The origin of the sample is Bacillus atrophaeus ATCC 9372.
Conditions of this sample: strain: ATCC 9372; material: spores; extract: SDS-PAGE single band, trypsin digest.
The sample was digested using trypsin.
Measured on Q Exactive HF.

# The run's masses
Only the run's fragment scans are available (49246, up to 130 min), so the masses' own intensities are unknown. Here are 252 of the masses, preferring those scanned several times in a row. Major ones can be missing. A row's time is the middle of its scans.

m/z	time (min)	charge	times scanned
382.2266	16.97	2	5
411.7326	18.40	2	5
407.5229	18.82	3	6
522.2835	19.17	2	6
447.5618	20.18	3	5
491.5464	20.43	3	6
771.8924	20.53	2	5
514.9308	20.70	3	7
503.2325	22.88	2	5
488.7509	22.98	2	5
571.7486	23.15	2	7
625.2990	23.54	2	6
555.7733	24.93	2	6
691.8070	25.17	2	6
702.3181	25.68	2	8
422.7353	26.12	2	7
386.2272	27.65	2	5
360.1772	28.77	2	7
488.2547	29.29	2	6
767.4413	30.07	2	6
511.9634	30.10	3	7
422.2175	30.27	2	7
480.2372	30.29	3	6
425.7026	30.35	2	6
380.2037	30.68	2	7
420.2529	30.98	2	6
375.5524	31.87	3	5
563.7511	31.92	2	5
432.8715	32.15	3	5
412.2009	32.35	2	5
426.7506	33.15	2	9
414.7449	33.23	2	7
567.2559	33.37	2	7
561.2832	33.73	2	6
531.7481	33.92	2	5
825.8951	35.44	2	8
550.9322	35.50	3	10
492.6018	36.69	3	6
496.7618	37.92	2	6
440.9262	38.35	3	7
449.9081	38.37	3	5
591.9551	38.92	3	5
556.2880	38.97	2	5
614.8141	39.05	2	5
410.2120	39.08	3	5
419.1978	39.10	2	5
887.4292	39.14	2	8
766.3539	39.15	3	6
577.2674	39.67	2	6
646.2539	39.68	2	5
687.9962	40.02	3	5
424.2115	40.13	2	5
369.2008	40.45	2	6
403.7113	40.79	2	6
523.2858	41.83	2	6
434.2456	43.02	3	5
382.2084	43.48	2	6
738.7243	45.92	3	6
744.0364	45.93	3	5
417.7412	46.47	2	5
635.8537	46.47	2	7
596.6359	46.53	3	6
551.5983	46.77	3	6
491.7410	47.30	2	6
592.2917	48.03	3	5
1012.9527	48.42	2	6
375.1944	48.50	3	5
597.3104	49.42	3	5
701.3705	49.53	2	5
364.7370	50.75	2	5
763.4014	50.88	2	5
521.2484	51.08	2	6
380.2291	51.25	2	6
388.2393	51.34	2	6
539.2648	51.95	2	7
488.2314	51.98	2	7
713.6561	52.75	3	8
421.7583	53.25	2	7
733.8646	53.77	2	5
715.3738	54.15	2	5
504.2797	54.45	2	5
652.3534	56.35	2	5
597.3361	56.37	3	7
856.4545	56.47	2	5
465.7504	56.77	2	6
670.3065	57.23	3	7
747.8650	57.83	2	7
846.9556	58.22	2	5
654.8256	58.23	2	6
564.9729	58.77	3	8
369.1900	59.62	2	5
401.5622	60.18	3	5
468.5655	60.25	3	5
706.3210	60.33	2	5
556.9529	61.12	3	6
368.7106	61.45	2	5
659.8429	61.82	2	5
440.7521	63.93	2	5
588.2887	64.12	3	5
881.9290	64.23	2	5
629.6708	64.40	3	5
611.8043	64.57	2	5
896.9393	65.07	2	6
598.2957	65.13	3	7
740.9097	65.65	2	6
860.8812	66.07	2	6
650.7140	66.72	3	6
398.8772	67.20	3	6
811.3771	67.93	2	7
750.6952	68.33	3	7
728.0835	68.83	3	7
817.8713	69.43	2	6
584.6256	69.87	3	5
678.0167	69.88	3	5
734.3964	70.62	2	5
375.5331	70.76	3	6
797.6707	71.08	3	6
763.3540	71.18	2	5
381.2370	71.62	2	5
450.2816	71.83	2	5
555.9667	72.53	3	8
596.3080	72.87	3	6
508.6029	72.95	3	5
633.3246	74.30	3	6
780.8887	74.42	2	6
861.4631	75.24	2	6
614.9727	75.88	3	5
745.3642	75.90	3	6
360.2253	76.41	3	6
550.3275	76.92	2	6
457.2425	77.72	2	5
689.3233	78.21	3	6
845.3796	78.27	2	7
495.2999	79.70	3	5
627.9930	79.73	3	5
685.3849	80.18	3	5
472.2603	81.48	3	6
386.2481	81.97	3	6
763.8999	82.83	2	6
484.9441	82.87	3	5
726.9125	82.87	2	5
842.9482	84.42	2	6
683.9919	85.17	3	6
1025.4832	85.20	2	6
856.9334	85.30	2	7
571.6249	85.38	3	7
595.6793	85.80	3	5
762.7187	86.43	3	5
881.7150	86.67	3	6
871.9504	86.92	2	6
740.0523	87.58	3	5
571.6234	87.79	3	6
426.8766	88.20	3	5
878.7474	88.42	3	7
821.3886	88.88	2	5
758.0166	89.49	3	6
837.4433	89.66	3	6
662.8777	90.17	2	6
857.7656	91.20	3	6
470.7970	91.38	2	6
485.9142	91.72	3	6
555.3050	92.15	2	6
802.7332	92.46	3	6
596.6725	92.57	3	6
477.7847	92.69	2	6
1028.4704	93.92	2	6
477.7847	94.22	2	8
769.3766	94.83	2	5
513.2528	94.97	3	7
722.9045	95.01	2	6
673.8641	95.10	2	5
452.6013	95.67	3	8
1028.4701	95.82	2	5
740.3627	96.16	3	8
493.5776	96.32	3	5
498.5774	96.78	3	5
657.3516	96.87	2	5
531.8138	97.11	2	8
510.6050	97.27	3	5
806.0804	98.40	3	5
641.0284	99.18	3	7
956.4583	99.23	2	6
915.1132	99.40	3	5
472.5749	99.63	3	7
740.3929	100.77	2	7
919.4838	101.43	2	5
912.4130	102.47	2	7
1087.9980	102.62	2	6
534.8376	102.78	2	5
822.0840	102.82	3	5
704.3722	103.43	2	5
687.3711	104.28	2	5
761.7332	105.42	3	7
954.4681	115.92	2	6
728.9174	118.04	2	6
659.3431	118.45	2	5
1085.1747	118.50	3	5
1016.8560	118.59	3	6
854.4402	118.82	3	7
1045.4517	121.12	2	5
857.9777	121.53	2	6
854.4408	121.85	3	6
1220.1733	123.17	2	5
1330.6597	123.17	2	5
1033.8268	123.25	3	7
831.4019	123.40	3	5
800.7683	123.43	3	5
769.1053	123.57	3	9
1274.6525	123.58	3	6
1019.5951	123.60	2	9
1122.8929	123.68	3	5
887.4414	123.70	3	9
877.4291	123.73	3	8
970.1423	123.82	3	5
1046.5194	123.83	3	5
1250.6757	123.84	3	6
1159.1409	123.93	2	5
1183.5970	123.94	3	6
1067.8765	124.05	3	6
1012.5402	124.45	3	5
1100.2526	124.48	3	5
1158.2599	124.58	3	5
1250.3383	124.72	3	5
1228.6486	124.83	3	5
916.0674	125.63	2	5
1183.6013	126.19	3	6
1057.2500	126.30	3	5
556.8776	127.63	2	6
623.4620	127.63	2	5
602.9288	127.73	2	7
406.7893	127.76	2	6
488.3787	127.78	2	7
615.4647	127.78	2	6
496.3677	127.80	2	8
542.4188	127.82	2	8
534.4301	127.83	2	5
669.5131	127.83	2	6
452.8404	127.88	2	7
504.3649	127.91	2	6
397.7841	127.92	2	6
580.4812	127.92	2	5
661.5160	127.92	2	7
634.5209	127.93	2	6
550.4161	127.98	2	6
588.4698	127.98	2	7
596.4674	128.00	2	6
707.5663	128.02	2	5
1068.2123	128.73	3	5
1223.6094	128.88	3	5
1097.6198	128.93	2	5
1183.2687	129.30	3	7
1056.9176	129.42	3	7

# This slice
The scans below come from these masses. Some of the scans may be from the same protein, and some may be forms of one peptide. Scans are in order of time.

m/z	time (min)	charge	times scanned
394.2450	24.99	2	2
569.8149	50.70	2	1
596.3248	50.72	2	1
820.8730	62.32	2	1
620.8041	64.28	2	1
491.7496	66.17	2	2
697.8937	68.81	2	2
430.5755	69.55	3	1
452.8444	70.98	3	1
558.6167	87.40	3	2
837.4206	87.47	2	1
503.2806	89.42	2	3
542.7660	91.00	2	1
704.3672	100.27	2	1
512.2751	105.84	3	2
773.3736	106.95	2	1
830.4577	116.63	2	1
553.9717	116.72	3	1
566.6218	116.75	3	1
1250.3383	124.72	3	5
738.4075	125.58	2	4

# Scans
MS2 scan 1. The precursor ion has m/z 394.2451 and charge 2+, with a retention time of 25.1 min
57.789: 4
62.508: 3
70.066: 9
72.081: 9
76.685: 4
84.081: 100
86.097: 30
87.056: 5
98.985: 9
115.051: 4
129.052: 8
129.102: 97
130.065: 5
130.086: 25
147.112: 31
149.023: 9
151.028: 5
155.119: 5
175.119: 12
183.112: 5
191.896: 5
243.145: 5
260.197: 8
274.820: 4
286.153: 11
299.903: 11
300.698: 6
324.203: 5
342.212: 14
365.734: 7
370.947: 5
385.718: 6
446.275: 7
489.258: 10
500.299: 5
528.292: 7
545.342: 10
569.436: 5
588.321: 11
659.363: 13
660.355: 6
Peptide matches:
  GGKVWIK (99%)
Protein: Large ribosomal subunit protein uL16 (rplP, A0ABN3ZGY1)
Assignments: 84.081 = imm(K-NH3), 129.102 = y1-H2O, 147.112 = y1, 86.097 = imm(L/I), 130.086 = y1-NH3, 342.212 = b4, 545.342 = y4, 72.081 = imm(V), 260.197 = y2, 446.275 = y3, 528.292 = b5, 365.734 = y6 2+, 243.145 = b3, 87.056 = a2, 500.299 = a5, 324.203 = b4-H2O, 115.051 = b2

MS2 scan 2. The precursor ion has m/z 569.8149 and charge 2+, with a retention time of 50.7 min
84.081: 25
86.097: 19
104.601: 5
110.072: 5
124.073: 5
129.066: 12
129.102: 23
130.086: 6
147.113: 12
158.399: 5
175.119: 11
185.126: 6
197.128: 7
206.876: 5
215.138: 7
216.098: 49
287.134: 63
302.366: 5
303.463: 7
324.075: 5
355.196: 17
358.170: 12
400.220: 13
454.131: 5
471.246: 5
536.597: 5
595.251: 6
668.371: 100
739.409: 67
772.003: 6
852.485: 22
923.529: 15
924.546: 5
Peptide matches:
  TNAIAPGPIER (99%)
Protein: Short chain dehydrogenase (BATR1942_04800, A0ABN3Z8U5)
Assignments: 668.371 = y6, 739.409 = y7, 287.134 = b3, 216.098 = b2, 852.485 = y8, 86.097 = imm(L/I), 923.529 = y9, 400.220 = b4, 175.119 = y1

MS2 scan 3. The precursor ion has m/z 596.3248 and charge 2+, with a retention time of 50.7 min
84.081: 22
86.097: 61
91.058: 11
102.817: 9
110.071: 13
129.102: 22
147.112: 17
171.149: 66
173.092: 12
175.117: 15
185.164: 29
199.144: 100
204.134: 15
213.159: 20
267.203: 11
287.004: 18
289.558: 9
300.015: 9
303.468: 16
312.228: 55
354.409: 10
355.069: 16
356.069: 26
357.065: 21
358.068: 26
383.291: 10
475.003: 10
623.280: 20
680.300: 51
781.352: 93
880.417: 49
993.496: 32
Peptide matches:
  VVIVTGGSSGMGK (99%)
Protein: Short chain dehydrogenase (BATR1942_04800, A0ABN3Z8U5)
Assignments: 199.144 = b2, 781.352 = y9, 171.149 = a2, 86.097 = imm(L/I), 312.228 = b3, 680.300 = y8, 880.417 = y10, 993.496 = y11, 185.164 = internal-VI-CO, 129.102 = y1-H2O, 84.081 = imm(K-NH3), 213.159 = internal-VI, 623.280 = y7, 147.112 = y1, 204.134 = y2

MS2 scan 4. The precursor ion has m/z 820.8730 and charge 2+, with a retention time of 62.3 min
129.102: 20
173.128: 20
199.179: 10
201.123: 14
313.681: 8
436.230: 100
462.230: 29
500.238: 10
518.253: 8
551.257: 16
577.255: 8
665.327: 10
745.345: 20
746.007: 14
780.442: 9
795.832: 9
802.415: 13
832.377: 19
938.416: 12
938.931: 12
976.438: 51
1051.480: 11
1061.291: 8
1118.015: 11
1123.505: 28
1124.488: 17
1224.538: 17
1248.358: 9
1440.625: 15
Peptide matches:
  SLSETFGSSPADGTER (99%)
Protein: 2-oxoglutarate/malate transporter (BATR1942_01370, A0ABM5LTX7)
Assignments: 976.438 = y10, 462.230 = y4, 1123.505 = y11, 745.345 = y7, 173.128 = a2, 832.377 = y8, 1224.538 = y12, 1440.625 = y14, 201.123 = b2, 665.327 = b6, 500.238 = b5-H2O, 518.253 = b5, 577.255 = y5

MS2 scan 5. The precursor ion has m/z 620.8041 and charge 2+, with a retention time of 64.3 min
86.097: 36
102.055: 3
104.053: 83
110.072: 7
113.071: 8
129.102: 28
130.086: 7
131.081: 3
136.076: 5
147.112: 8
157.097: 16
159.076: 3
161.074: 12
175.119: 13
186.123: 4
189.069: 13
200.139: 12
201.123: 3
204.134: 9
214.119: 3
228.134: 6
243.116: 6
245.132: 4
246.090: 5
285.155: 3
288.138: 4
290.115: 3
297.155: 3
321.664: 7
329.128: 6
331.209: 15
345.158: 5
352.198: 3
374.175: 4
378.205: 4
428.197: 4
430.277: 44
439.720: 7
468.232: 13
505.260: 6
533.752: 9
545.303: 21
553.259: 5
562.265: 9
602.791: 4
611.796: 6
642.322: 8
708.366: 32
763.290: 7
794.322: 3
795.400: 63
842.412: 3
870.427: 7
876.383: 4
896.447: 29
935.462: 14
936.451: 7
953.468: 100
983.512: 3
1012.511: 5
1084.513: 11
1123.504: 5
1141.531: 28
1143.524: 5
Peptide matches:
  VGMGTSYDVGVR (99%)
Protein: Stage V sporulation protein AF (BATR1942_09970, A0ABM5LYJ0)
Assignments: 953.468 = y9, 104.053 = imm(M), 795.400 = y7, 430.277 = y4, 708.366 = y6, 896.447 = y8, 1141.531 = y11, 129.102 = a2, 545.303 = y5, 157.097 = b2, 331.209 = y3, 935.462 = y9-H2O, 468.232 = y9-H2O 2+, 189.069 = internal-GM, 175.119 = y1, 161.074 = internal-GM-CO, 1084.513 = y10, 562.265 = y11-H2O 2+, 533.752 = y10-H2O 2+, 439.720 = y8-H2O 2+, 611.796 = prec-H2O 2+, 345.158 = b4, 246.090 = internal-GMG, 136.076 = imm(Y), 288.138 = b3, 428.197 = b5-H2O, 290.115 = internal-MGT, 159.076 = internal-GT, 131.081 = internal-GT-CO

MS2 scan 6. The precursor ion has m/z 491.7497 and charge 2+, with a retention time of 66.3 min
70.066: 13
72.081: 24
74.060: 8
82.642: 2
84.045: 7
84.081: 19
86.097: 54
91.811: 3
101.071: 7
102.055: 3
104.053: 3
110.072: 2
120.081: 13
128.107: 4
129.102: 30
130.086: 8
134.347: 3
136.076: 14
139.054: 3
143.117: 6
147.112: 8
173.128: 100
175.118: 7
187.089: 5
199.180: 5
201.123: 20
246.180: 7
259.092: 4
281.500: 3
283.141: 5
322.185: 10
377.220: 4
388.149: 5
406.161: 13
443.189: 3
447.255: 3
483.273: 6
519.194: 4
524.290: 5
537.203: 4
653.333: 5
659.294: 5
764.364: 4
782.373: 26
Peptide matches:
  TVEEFMVK (99%)
Protein: Stage V sporulation protein AF (BATR1942_09970, A0ABM5LYJ0)
Assignments: 173.128 = a2, 129.102 = y1-H2O, 782.373 = y6, 72.081 = imm(V), 201.123 = b2, 84.081 = imm(K-NH3), 406.161 = internal-EEF, 120.081 = imm(F), 147.112 = y1, 74.060 = a1, 130.086 = y1-NH3, 84.045 = imm(E-H2O), 246.180 = y2, 653.333 = y5, 524.290 = y4, 388.149 = internal-EEF-H2O, 259.092 = internal-EE, 537.203 = internal-EEFM, 764.364 = y6-H2O, 377.220 = y3, 102.055 = imm(E), 104.053 = imm(M)

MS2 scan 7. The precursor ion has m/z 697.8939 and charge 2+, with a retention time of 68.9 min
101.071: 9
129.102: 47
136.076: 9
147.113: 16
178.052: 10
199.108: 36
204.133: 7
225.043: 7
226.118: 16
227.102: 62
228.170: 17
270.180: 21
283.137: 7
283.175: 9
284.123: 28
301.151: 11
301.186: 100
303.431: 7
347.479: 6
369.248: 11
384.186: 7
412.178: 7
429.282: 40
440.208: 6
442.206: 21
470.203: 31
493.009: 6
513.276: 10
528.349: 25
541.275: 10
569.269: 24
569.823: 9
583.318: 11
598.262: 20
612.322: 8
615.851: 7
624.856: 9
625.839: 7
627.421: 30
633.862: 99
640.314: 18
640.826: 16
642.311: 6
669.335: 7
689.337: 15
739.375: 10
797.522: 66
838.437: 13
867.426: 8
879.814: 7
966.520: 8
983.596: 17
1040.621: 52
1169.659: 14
Peptide matches:
  GAPEGWVAVVKPGK (99%)
Protein: Large ribosomal subunit protein uL16 (rplP, A0ABN3ZGY1)
Assignments: 301.186 = y3, 633.862 = y12 2+, 797.522 = y8, 227.102 = internal-PE, 1040.621 = y10, 129.102 = y1-H2O, 429.282 = y4, 199.108 = internal-PE-CO, 470.203 = internal-PEGW, 627.421 = y6, 284.123 = internal-PEG, 528.349 = y5, 569.269 = internal-PEGWV, 270.180 = internal-VAV, 598.262 = b6, 983.596 = y9, 228.170 = internal-VK, 147.113 = y1, 226.118 = b3, 1169.659 = y11, 369.248 = internal-VAVV, 624.856 = y12-H2O 2+, 283.175 = y3-H2O, 101.071 = a2, 867.426 = b9, 384.186 = a5, 204.133 = y2, 412.178 = b5

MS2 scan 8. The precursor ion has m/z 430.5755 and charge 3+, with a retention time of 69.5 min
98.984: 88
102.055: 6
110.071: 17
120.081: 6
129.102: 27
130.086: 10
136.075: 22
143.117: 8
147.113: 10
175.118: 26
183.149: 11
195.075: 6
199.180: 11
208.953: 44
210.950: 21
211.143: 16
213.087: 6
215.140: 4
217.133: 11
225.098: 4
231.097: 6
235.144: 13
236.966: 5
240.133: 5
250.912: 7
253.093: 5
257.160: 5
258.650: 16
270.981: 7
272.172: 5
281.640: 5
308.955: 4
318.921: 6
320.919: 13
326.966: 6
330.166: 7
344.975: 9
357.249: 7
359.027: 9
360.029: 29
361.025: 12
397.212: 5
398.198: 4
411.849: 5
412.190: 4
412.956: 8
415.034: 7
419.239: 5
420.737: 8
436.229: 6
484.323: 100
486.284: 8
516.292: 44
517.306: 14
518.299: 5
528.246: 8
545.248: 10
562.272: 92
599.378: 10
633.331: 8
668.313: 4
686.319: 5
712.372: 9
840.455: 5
Peptide matches:
  QRYNPFPLVR (90%)
Protein: Stage V sporulation protein AF (BATR1942_09970, A0ABM5LYJ0)
Assignments: 484.323 = y4, 562.272 = b4, 175.118 = y1, 136.075 = imm(Y), 545.248 = b4-NH3, 330.166 = b5 2+, 120.081 = imm(F), 281.640 = b4 2+, 257.160 = y2-NH3

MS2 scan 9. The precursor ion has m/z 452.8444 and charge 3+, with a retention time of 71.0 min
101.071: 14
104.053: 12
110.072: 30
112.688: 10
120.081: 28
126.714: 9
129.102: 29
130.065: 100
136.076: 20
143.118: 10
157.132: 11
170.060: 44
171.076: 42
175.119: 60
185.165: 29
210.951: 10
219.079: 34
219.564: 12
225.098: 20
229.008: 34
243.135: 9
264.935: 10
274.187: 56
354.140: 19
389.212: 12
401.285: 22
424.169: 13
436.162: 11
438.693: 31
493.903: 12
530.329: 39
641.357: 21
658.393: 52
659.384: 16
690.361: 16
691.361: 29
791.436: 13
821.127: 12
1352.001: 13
Peptide matches: no peptide assigned

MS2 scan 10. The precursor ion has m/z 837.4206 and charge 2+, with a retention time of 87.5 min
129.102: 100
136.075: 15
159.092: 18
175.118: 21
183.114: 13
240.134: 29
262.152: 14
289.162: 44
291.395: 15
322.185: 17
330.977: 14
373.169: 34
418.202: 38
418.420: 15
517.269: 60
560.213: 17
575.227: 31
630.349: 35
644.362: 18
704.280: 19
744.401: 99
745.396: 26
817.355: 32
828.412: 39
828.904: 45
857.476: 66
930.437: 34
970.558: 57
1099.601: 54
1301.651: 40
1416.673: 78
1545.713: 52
Peptide matches:
  KEDSDELINIVENR (99%)
Protein: Stage V sporulation protein AF (BATR1942_09970, A0ABM5LYJ0)
Assignments: 744.401 = y6, 1416.673 = y12, 857.476 = y7, 517.269 = y4, 970.558 = y8, 1099.601 = y9, 1545.713 = y13, 828.904 = prec-NH3 2+, 289.162 = y2, 1301.651 = y11, 828.412 = prec-H2O 2+, 418.202 = y3, 630.349 = y5, 373.169 = b3, 930.437 = b8, 817.355 = b7, 575.227 = b5, 240.134 = b2-H2O, 175.118 = y1, 704.280 = b6

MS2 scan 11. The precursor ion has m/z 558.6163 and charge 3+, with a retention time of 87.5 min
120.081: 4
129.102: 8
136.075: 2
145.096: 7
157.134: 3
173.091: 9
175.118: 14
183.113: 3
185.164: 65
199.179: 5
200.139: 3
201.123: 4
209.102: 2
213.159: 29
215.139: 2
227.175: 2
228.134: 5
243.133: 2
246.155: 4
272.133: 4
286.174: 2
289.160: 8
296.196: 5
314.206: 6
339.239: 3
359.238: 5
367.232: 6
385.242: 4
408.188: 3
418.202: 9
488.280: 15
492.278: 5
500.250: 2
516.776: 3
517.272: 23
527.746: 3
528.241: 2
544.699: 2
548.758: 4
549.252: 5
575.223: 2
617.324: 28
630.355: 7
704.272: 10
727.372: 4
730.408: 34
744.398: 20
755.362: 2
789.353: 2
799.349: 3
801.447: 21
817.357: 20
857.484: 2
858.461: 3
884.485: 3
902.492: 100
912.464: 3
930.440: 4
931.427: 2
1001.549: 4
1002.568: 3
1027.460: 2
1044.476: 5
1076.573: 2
Same neutral mass as scan 10, at another charge and at about the same time. The peaks in common include that scan's b8, y1, y2, y3, y4, y5, y6 and y7.
Peptide matches:
  KEDSDELINIVENR (99%)
Protein: Stage V sporulation protein AF (BATR1942_09970, A0ABM5LYJ0)
Assignments: 517.272 = y4, 817.357 = b7, 744.398 = y6, 175.118 = y1, 704.272 = b6, 418.202 = y3, 289.160 = y2, 630.355 = y5, 1044.476 = b9, 727.372 = y6-NH3, 930.440 = b8, 272.133 = y2-NH3, 799.349 = b7-H2O, 857.484 = y7, 500.250 = y4-NH3, 1027.460 = b9-NH3
Another precursor seems to contribute: LVTALEEIAR/2 at m/z 557.83, with 213.159 = b2, 246.155 = y2, 314.206 = b3, 359.238 = y3, 385.242 = b4, 488.280 = y4, 617.324 = y5, 730.408 = y6, 801.447 = y7, 902.492 = y8

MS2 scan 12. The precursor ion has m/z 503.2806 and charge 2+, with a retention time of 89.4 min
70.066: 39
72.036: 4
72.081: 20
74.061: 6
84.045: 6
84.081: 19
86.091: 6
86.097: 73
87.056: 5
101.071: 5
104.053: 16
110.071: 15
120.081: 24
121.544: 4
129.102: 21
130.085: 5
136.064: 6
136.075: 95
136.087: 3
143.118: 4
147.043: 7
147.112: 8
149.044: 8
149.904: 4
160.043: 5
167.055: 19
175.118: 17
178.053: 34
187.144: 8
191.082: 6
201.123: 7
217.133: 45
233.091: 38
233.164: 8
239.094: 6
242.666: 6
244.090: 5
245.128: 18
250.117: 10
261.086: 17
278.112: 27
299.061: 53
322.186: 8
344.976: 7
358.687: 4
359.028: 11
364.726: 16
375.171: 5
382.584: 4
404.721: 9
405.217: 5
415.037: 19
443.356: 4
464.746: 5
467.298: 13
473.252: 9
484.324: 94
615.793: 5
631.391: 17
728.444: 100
Relative to scan 8, the neutral mass is about 284.16 Da lighter. Recurring here: that scan's y1 and y4. Moved by the same mass: scan 8's b4 to 278.112 (b2 here).
Peptide matches:
  YNPFPLVR (99%)
Protein: Stage V sporulation protein AF (BATR1942_09970, A0ABM5LYJ0)
Assignments: 728.444 = y6, 136.075 = imm(Y), 484.324 = y4, 86.097 = imm(L/I), 217.133 = internal-PF-CO, 70.066 = imm(P), 278.112 = b2, 120.081 = imm(F), 72.081 = imm(V), 245.128 = internal-PF, 175.118 = y1, 631.391 = y5, 261.086 = b2-NH3, 364.726 = y6 2+, 467.298 = y4-NH3, 250.117 = a2, 242.666 = y4 2+, 87.056 = imm(N)

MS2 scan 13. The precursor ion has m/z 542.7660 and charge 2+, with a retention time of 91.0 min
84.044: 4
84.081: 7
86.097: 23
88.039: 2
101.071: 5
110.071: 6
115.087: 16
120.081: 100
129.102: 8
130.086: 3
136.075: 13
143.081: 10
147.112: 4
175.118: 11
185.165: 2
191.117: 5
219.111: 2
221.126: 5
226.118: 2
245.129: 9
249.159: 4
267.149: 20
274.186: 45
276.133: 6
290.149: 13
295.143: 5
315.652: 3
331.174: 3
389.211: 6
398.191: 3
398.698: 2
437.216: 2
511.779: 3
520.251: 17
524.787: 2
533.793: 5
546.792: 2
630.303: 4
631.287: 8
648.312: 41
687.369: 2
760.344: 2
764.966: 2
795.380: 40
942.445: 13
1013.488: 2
Peptide matches:
  AAFFQMDVR (99%)
Protein: Short chain dehydrogenase (BATR1942_04800, A0ABN3Z8U5)
Assignments: 120.081 = imm(F), 274.186 = y2, 648.312 = y5, 795.380 = y6, 267.149 = internal-FF-CO, 520.251 = y4, 115.087 = a2, 942.445 = y7, 290.149 = b3, 175.118 = y1, 143.081 = b2, 631.287 = y5-NH3, 276.133 = internal-FQ, 389.211 = y3, 295.143 = internal-FF, 101.071 = imm(Q), 191.117 = internal-AF-CO, 630.303 = y5-H2O, 84.044 = imm(Q-NH3), 315.652 = y5-H2O 2+, 398.191 = y6 2+, 219.111 = internal-AF, 1013.488 = y8, 88.039 = imm(D), 437.216 = b4

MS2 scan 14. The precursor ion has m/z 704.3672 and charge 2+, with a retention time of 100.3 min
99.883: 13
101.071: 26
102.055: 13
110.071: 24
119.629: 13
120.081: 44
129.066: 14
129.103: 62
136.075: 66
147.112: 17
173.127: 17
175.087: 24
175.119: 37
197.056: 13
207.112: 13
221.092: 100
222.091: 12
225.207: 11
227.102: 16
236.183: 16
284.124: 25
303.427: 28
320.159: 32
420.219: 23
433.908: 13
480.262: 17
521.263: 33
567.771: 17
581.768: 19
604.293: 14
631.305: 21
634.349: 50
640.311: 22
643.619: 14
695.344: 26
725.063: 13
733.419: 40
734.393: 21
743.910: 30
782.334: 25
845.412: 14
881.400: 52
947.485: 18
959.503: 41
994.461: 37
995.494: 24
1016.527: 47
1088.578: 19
Peptide matches: none found

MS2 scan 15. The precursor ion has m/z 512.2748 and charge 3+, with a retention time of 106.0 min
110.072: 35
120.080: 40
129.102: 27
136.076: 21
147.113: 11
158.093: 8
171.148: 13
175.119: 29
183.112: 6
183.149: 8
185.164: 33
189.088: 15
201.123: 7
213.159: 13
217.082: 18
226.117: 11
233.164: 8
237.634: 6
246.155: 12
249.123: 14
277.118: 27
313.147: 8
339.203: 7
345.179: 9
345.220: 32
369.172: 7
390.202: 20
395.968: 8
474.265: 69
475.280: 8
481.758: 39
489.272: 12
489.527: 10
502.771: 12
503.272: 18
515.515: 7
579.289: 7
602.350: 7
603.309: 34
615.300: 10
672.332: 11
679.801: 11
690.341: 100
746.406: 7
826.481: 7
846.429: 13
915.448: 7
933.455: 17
Peptide matches:
  VLFEISGVSEEVAR (99%)
Protein: Large ribosomal subunit protein uL16 (rplP, A0ABN3ZGY1)
Assignments: 690.341 = y6, 474.265 = y4, 120.080 = imm(F), 603.309 = y5, 185.164 = a2, 345.220 = y3, 175.119 = y1, 277.118 = internal-FE, 390.202 = internal-LFE, 217.082 = internal-SE, 933.455 = y9, 189.088 = internal-SE-CO, 249.123 = internal-FE-CO, 213.159 = b2, 846.429 = y8, 489.272 = b4, 246.155 = y2, 672.332 = y6-H2O, 158.093 = y1-NH3, 915.448 = y9-H2O, 602.350 = b5, 746.406 = b7, 201.123 = internal-IS, 579.289 = y11-H2O 2+, 237.634 = y4 2+, 183.112 = internal-IS-H2O

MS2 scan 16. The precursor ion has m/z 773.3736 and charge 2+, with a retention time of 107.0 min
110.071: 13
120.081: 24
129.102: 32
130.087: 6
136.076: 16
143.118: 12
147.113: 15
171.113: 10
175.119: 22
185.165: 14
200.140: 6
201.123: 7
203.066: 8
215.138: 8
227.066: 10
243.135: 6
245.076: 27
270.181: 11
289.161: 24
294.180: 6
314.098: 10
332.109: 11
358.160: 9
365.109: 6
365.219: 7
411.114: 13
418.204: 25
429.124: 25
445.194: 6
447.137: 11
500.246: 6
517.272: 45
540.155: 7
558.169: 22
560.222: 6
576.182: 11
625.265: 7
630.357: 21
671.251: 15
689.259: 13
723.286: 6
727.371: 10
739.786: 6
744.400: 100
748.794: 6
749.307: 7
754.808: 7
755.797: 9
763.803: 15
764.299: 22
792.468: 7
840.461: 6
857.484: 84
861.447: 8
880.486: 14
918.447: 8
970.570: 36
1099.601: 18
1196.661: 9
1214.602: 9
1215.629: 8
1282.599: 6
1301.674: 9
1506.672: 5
Against scan 10, this peptide measures about 128.09 Da lighter. Shared peaks include scan 10's y3, y4, y5, y6, y7, y8, y9 and y11. Moved by the same mass: scan 10's b3 to 245.076 (b2 here), b5 to 447.137 (b4 here), b6 to 576.182 (b5 here), b7 to 689.259 (b6 here).
Peptide matches:
  EDSDELINIVENR (99%)
Protein: Stage V sporulation protein AF (BATR1942_09970, A0ABM5LYJ0)
Assignments: 744.400 = y6, 857.484 = y7, 517.272 = y4, 970.570 = y8, 245.076 = b2, 418.204 = y3, 429.124 = b4-H2O, 289.161 = y2, 558.169 = b5-H2O, 175.119 = y1, 630.357 = y5, 1099.601 = y9, 671.251 = b6-H2O, 689.259 = b6, 447.137 = b4, 576.182 = b5, 332.109 = b3, 227.066 = b2-H2O, 314.098 = b3-H2O, 727.371 = y6-NH3, 1301.674 = y11, 358.160 = internal-DEL, 215.138 = internal-EL-CO, 203.066 = internal-DS, 840.461 = y7-NH3, 445.194 = internal-SDEL, 500.246 = y4-NH3, 243.135 = internal-EL

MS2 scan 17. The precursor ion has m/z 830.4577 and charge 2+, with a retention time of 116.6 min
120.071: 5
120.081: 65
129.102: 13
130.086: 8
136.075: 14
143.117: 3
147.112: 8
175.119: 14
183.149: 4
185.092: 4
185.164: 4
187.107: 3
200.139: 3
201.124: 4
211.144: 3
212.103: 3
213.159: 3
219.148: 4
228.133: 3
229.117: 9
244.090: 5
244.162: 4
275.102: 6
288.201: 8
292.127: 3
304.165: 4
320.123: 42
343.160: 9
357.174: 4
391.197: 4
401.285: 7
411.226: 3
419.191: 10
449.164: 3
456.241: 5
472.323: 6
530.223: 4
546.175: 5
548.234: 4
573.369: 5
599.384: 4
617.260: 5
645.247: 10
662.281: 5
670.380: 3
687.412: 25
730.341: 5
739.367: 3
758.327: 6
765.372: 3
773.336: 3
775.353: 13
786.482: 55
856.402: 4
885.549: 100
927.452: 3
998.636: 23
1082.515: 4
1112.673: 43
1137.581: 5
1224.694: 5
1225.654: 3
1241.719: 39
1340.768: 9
Peptide matches:
  DGFVENIVVNTALIR (99%)
Protein: Stage V sporulation protein AF (BATR1942_09970, A0ABM5LYJ0)
Assignments: 885.549 = y8, 120.081 = imm(F), 786.482 = y7, 1112.673 = y10, 320.123 = b3, 1241.719 = y11, 687.412 = y6, 998.636 = y9, 175.119 = y1, 775.353 = b7, 645.247 = b6-NH3, 419.191 = b4, 343.160 = internal-VEN, 229.117 = internal-VE, 288.201 = y2, 401.285 = y3, 472.323 = y4, 758.327 = b7-NH3, 456.241 = internal-VENI, 662.281 = b6, 244.090 = internal-EN, 1224.694 = y11-NH3, 573.369 = y5, 548.234 = b5, 201.124 = internal-VE-CO, 185.164 = internal-IV-CO, 304.165 = internal-GFV, 357.174 = internal-ENI, 530.223 = b5-H2O, 391.197 = a4, 213.159 = internal-IV, 228.133 = internal-NI, 292.127 = a3, 670.380 = y6-NH3, 200.139 = internal-NI-CO

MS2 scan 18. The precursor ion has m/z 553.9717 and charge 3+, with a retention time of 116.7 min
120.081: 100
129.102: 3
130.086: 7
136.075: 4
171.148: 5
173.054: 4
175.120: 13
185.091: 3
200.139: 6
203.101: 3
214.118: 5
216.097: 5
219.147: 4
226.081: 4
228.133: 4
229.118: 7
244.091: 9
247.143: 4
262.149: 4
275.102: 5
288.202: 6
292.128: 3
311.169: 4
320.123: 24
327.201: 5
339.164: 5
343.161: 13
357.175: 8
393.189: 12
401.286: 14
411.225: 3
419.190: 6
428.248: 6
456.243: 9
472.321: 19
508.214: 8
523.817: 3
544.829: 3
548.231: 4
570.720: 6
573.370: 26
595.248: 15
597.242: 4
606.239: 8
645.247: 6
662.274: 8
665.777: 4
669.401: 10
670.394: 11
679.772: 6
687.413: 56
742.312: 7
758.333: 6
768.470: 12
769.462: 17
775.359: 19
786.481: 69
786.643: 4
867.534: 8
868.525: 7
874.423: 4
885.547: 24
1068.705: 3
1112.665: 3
Same neutral mass as scan 17, at another charge and at about the same time. The peaks in common include that scan's y2, y3, y4, y5, y6, y7, y8 and y10.
Peptide matches:
  DGFVENIVVNTALIR (99%)
Protein: Stage V sporulation protein AF (BATR1942_09970, A0ABM5LYJ0)
Assignments: 120.081 = imm(F), 786.481 = y7, 687.413 = y6, 573.370 = y5, 320.123 = b3, 885.547 = y8, 472.321 = y4, 775.359 = b7, 769.462 = y7-NH3, 401.286 = y3, 175.120 = y1, 343.161 = internal-VEN, 768.470 = y7-H2O, 670.394 = y6-NH3, 669.401 = y6-H2O, 456.243 = internal-VENI, 244.091 = internal-EN, 662.274 = b6, 357.175 = internal-ENI, 867.534 = y8-H2O, 868.525 = y8-NH3, 229.118 = internal-VE, 200.139 = internal-NI-CO, 758.333 = b7-NH3, 288.202 = y2, 645.247 = b6-NH3, 419.190 = b4, 339.164 = internal-ENI-H2O, 327.201 = internal-NIV, 216.097 = internal-NT, 214.118 = internal-VN, 548.231 = b5, 226.081 = internal-EN-H2O, 874.423 = b8, 173.054 = b2, 228.133 = internal-NI, 219.147 = internal-FV-CO, 247.143 = internal-FV, 1112.665 = y10, 292.128 = a3

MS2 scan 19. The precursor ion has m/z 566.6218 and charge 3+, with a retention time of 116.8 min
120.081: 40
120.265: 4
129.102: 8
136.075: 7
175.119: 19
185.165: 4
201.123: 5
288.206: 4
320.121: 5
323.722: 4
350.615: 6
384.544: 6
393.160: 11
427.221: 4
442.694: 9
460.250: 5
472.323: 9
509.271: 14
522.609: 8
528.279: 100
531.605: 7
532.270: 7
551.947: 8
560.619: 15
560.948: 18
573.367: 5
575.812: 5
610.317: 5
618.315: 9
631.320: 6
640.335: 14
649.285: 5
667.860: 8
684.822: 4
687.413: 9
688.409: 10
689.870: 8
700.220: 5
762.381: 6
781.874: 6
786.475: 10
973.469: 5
Compared with scan 17, the neutral mass is about 37.94 Da heavier. Recurring here: scan 17's b3, y1, y2, y4, y5, y6 and y7. Shifted by that mass: that scan's b6 to 700.220.
Peptide matches:
  DGFVENIVVNTALIR and a calcium ion in place of two protons (+37.947 Da), position not fixed by the fragments (90%)
Protein: Stage V sporulation protein AF (BATR1942_09970, A0ABM5LYJ0)
Assignments: 528.279 = y14 3+, 120.081 = imm(F), 175.119 = y1, 560.948 = prec-NH3 3+, 560.619 = prec-H2O 3+, 640.335 = y11 2+, 509.271 = y13 3+, 786.475 = y7, 472.323 = y4, 687.413 = y6, 689.870 = y12 2+, 631.320 = y11-H2O 2+, 573.367 = y5, 700.220 = b6, 460.250 = y12 3+, 320.121 = b3, 288.206 = y2

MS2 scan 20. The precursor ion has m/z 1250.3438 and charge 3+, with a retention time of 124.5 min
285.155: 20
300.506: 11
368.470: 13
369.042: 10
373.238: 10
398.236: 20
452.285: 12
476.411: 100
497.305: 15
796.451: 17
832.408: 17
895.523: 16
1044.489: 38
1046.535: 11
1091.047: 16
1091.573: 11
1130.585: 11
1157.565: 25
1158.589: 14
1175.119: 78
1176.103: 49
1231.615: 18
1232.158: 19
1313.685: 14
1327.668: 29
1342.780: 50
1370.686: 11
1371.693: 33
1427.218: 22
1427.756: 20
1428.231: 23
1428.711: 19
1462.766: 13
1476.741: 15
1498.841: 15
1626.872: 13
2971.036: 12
Peptide matches: none found

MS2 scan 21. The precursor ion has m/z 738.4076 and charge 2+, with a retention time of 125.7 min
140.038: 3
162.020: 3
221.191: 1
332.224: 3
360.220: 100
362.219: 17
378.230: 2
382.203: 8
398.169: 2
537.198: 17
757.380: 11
Peptide matches: unassigned

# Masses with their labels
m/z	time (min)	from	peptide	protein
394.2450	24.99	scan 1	GGKVWIK	rplP
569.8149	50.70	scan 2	TNAIAPGPIER	Short chain dehydrogenase (A0ABN3Z8U5)
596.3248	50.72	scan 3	VVIVTGGSSGMGK	Short chain dehydrogenase (A0ABN3Z8U5)
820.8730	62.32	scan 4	SLSETFGSSPADGTER	2-oxoglutarate/malate transporter (A0ABM5LTX7)
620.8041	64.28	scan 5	VGMGTSYDVGVR	Stage V sporulation protein AF (A0ABM5LYJ0)
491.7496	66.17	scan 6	TVEEFMVK	Stage V sporulation protein AF (A0ABM5LYJ0)
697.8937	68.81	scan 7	GAPEGWVAVVKPGK	rplP
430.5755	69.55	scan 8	QRYNPFPLVR	Stage V sporulation protein AF (A0ABM5LYJ0)
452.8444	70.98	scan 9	unknown	-
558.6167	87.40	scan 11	KEDSDELINIVENR	Stage V sporulation protein AF (A0ABM5LYJ0)
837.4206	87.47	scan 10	KEDSDELINIVENR	Stage V sporulation protein AF (A0ABM5LYJ0)
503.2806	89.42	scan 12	YNPFPLVR	Stage V sporulation protein AF (A0ABM5LYJ0)
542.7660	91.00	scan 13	AAFFQMDVR	Short chain dehydrogenase (A0ABN3Z8U5)
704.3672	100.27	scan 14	unknown	-
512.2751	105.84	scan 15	VLFEISGVSEEVAR	rplP
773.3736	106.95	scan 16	EDSDELINIVENR	Stage V sporulation protein AF (A0ABM5LYJ0)
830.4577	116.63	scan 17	DGFVENIVVNTALIR	Stage V sporulation protein AF (A0ABM5LYJ0)
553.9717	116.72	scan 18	DGFVENIVVNTALIR	Stage V sporulation protein AF (A0ABM5LYJ0)
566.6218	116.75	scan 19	DGFVENIVVNTALIR + a calcium ion in place of two protons (+37.947 Da) (site open)	Stage V sporulation protein AF (A0ABM5LYJ0)
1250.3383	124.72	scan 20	unknown	-
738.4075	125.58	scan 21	unknown	-

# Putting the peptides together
- Scans 1, 7 and 15: 3 peptides of Large ribosomal subunit protein uL16 (rplP, A0ABN3ZGY1). These scans cover residues 61-67 and 88-115 of its 144 residues.
- Scans 2, 3 and 13: 3 peptides of Short chain dehydrogenase (BATR1942_04800, A0ABN3Z8U5). These scans cover residues 5-17, 54-62 and 179-189 of its 254 residues.
- Scans 5, 6, 8, 10, 11, 12, 16, 17, 18 and 19: 7 peptides of Stage V sporulation protein AF (BATR1942_09970, A0ABM5LYJ0). These scans cover residues 26-37, 74-87, 148-162 and 220-237 of its 493 residues.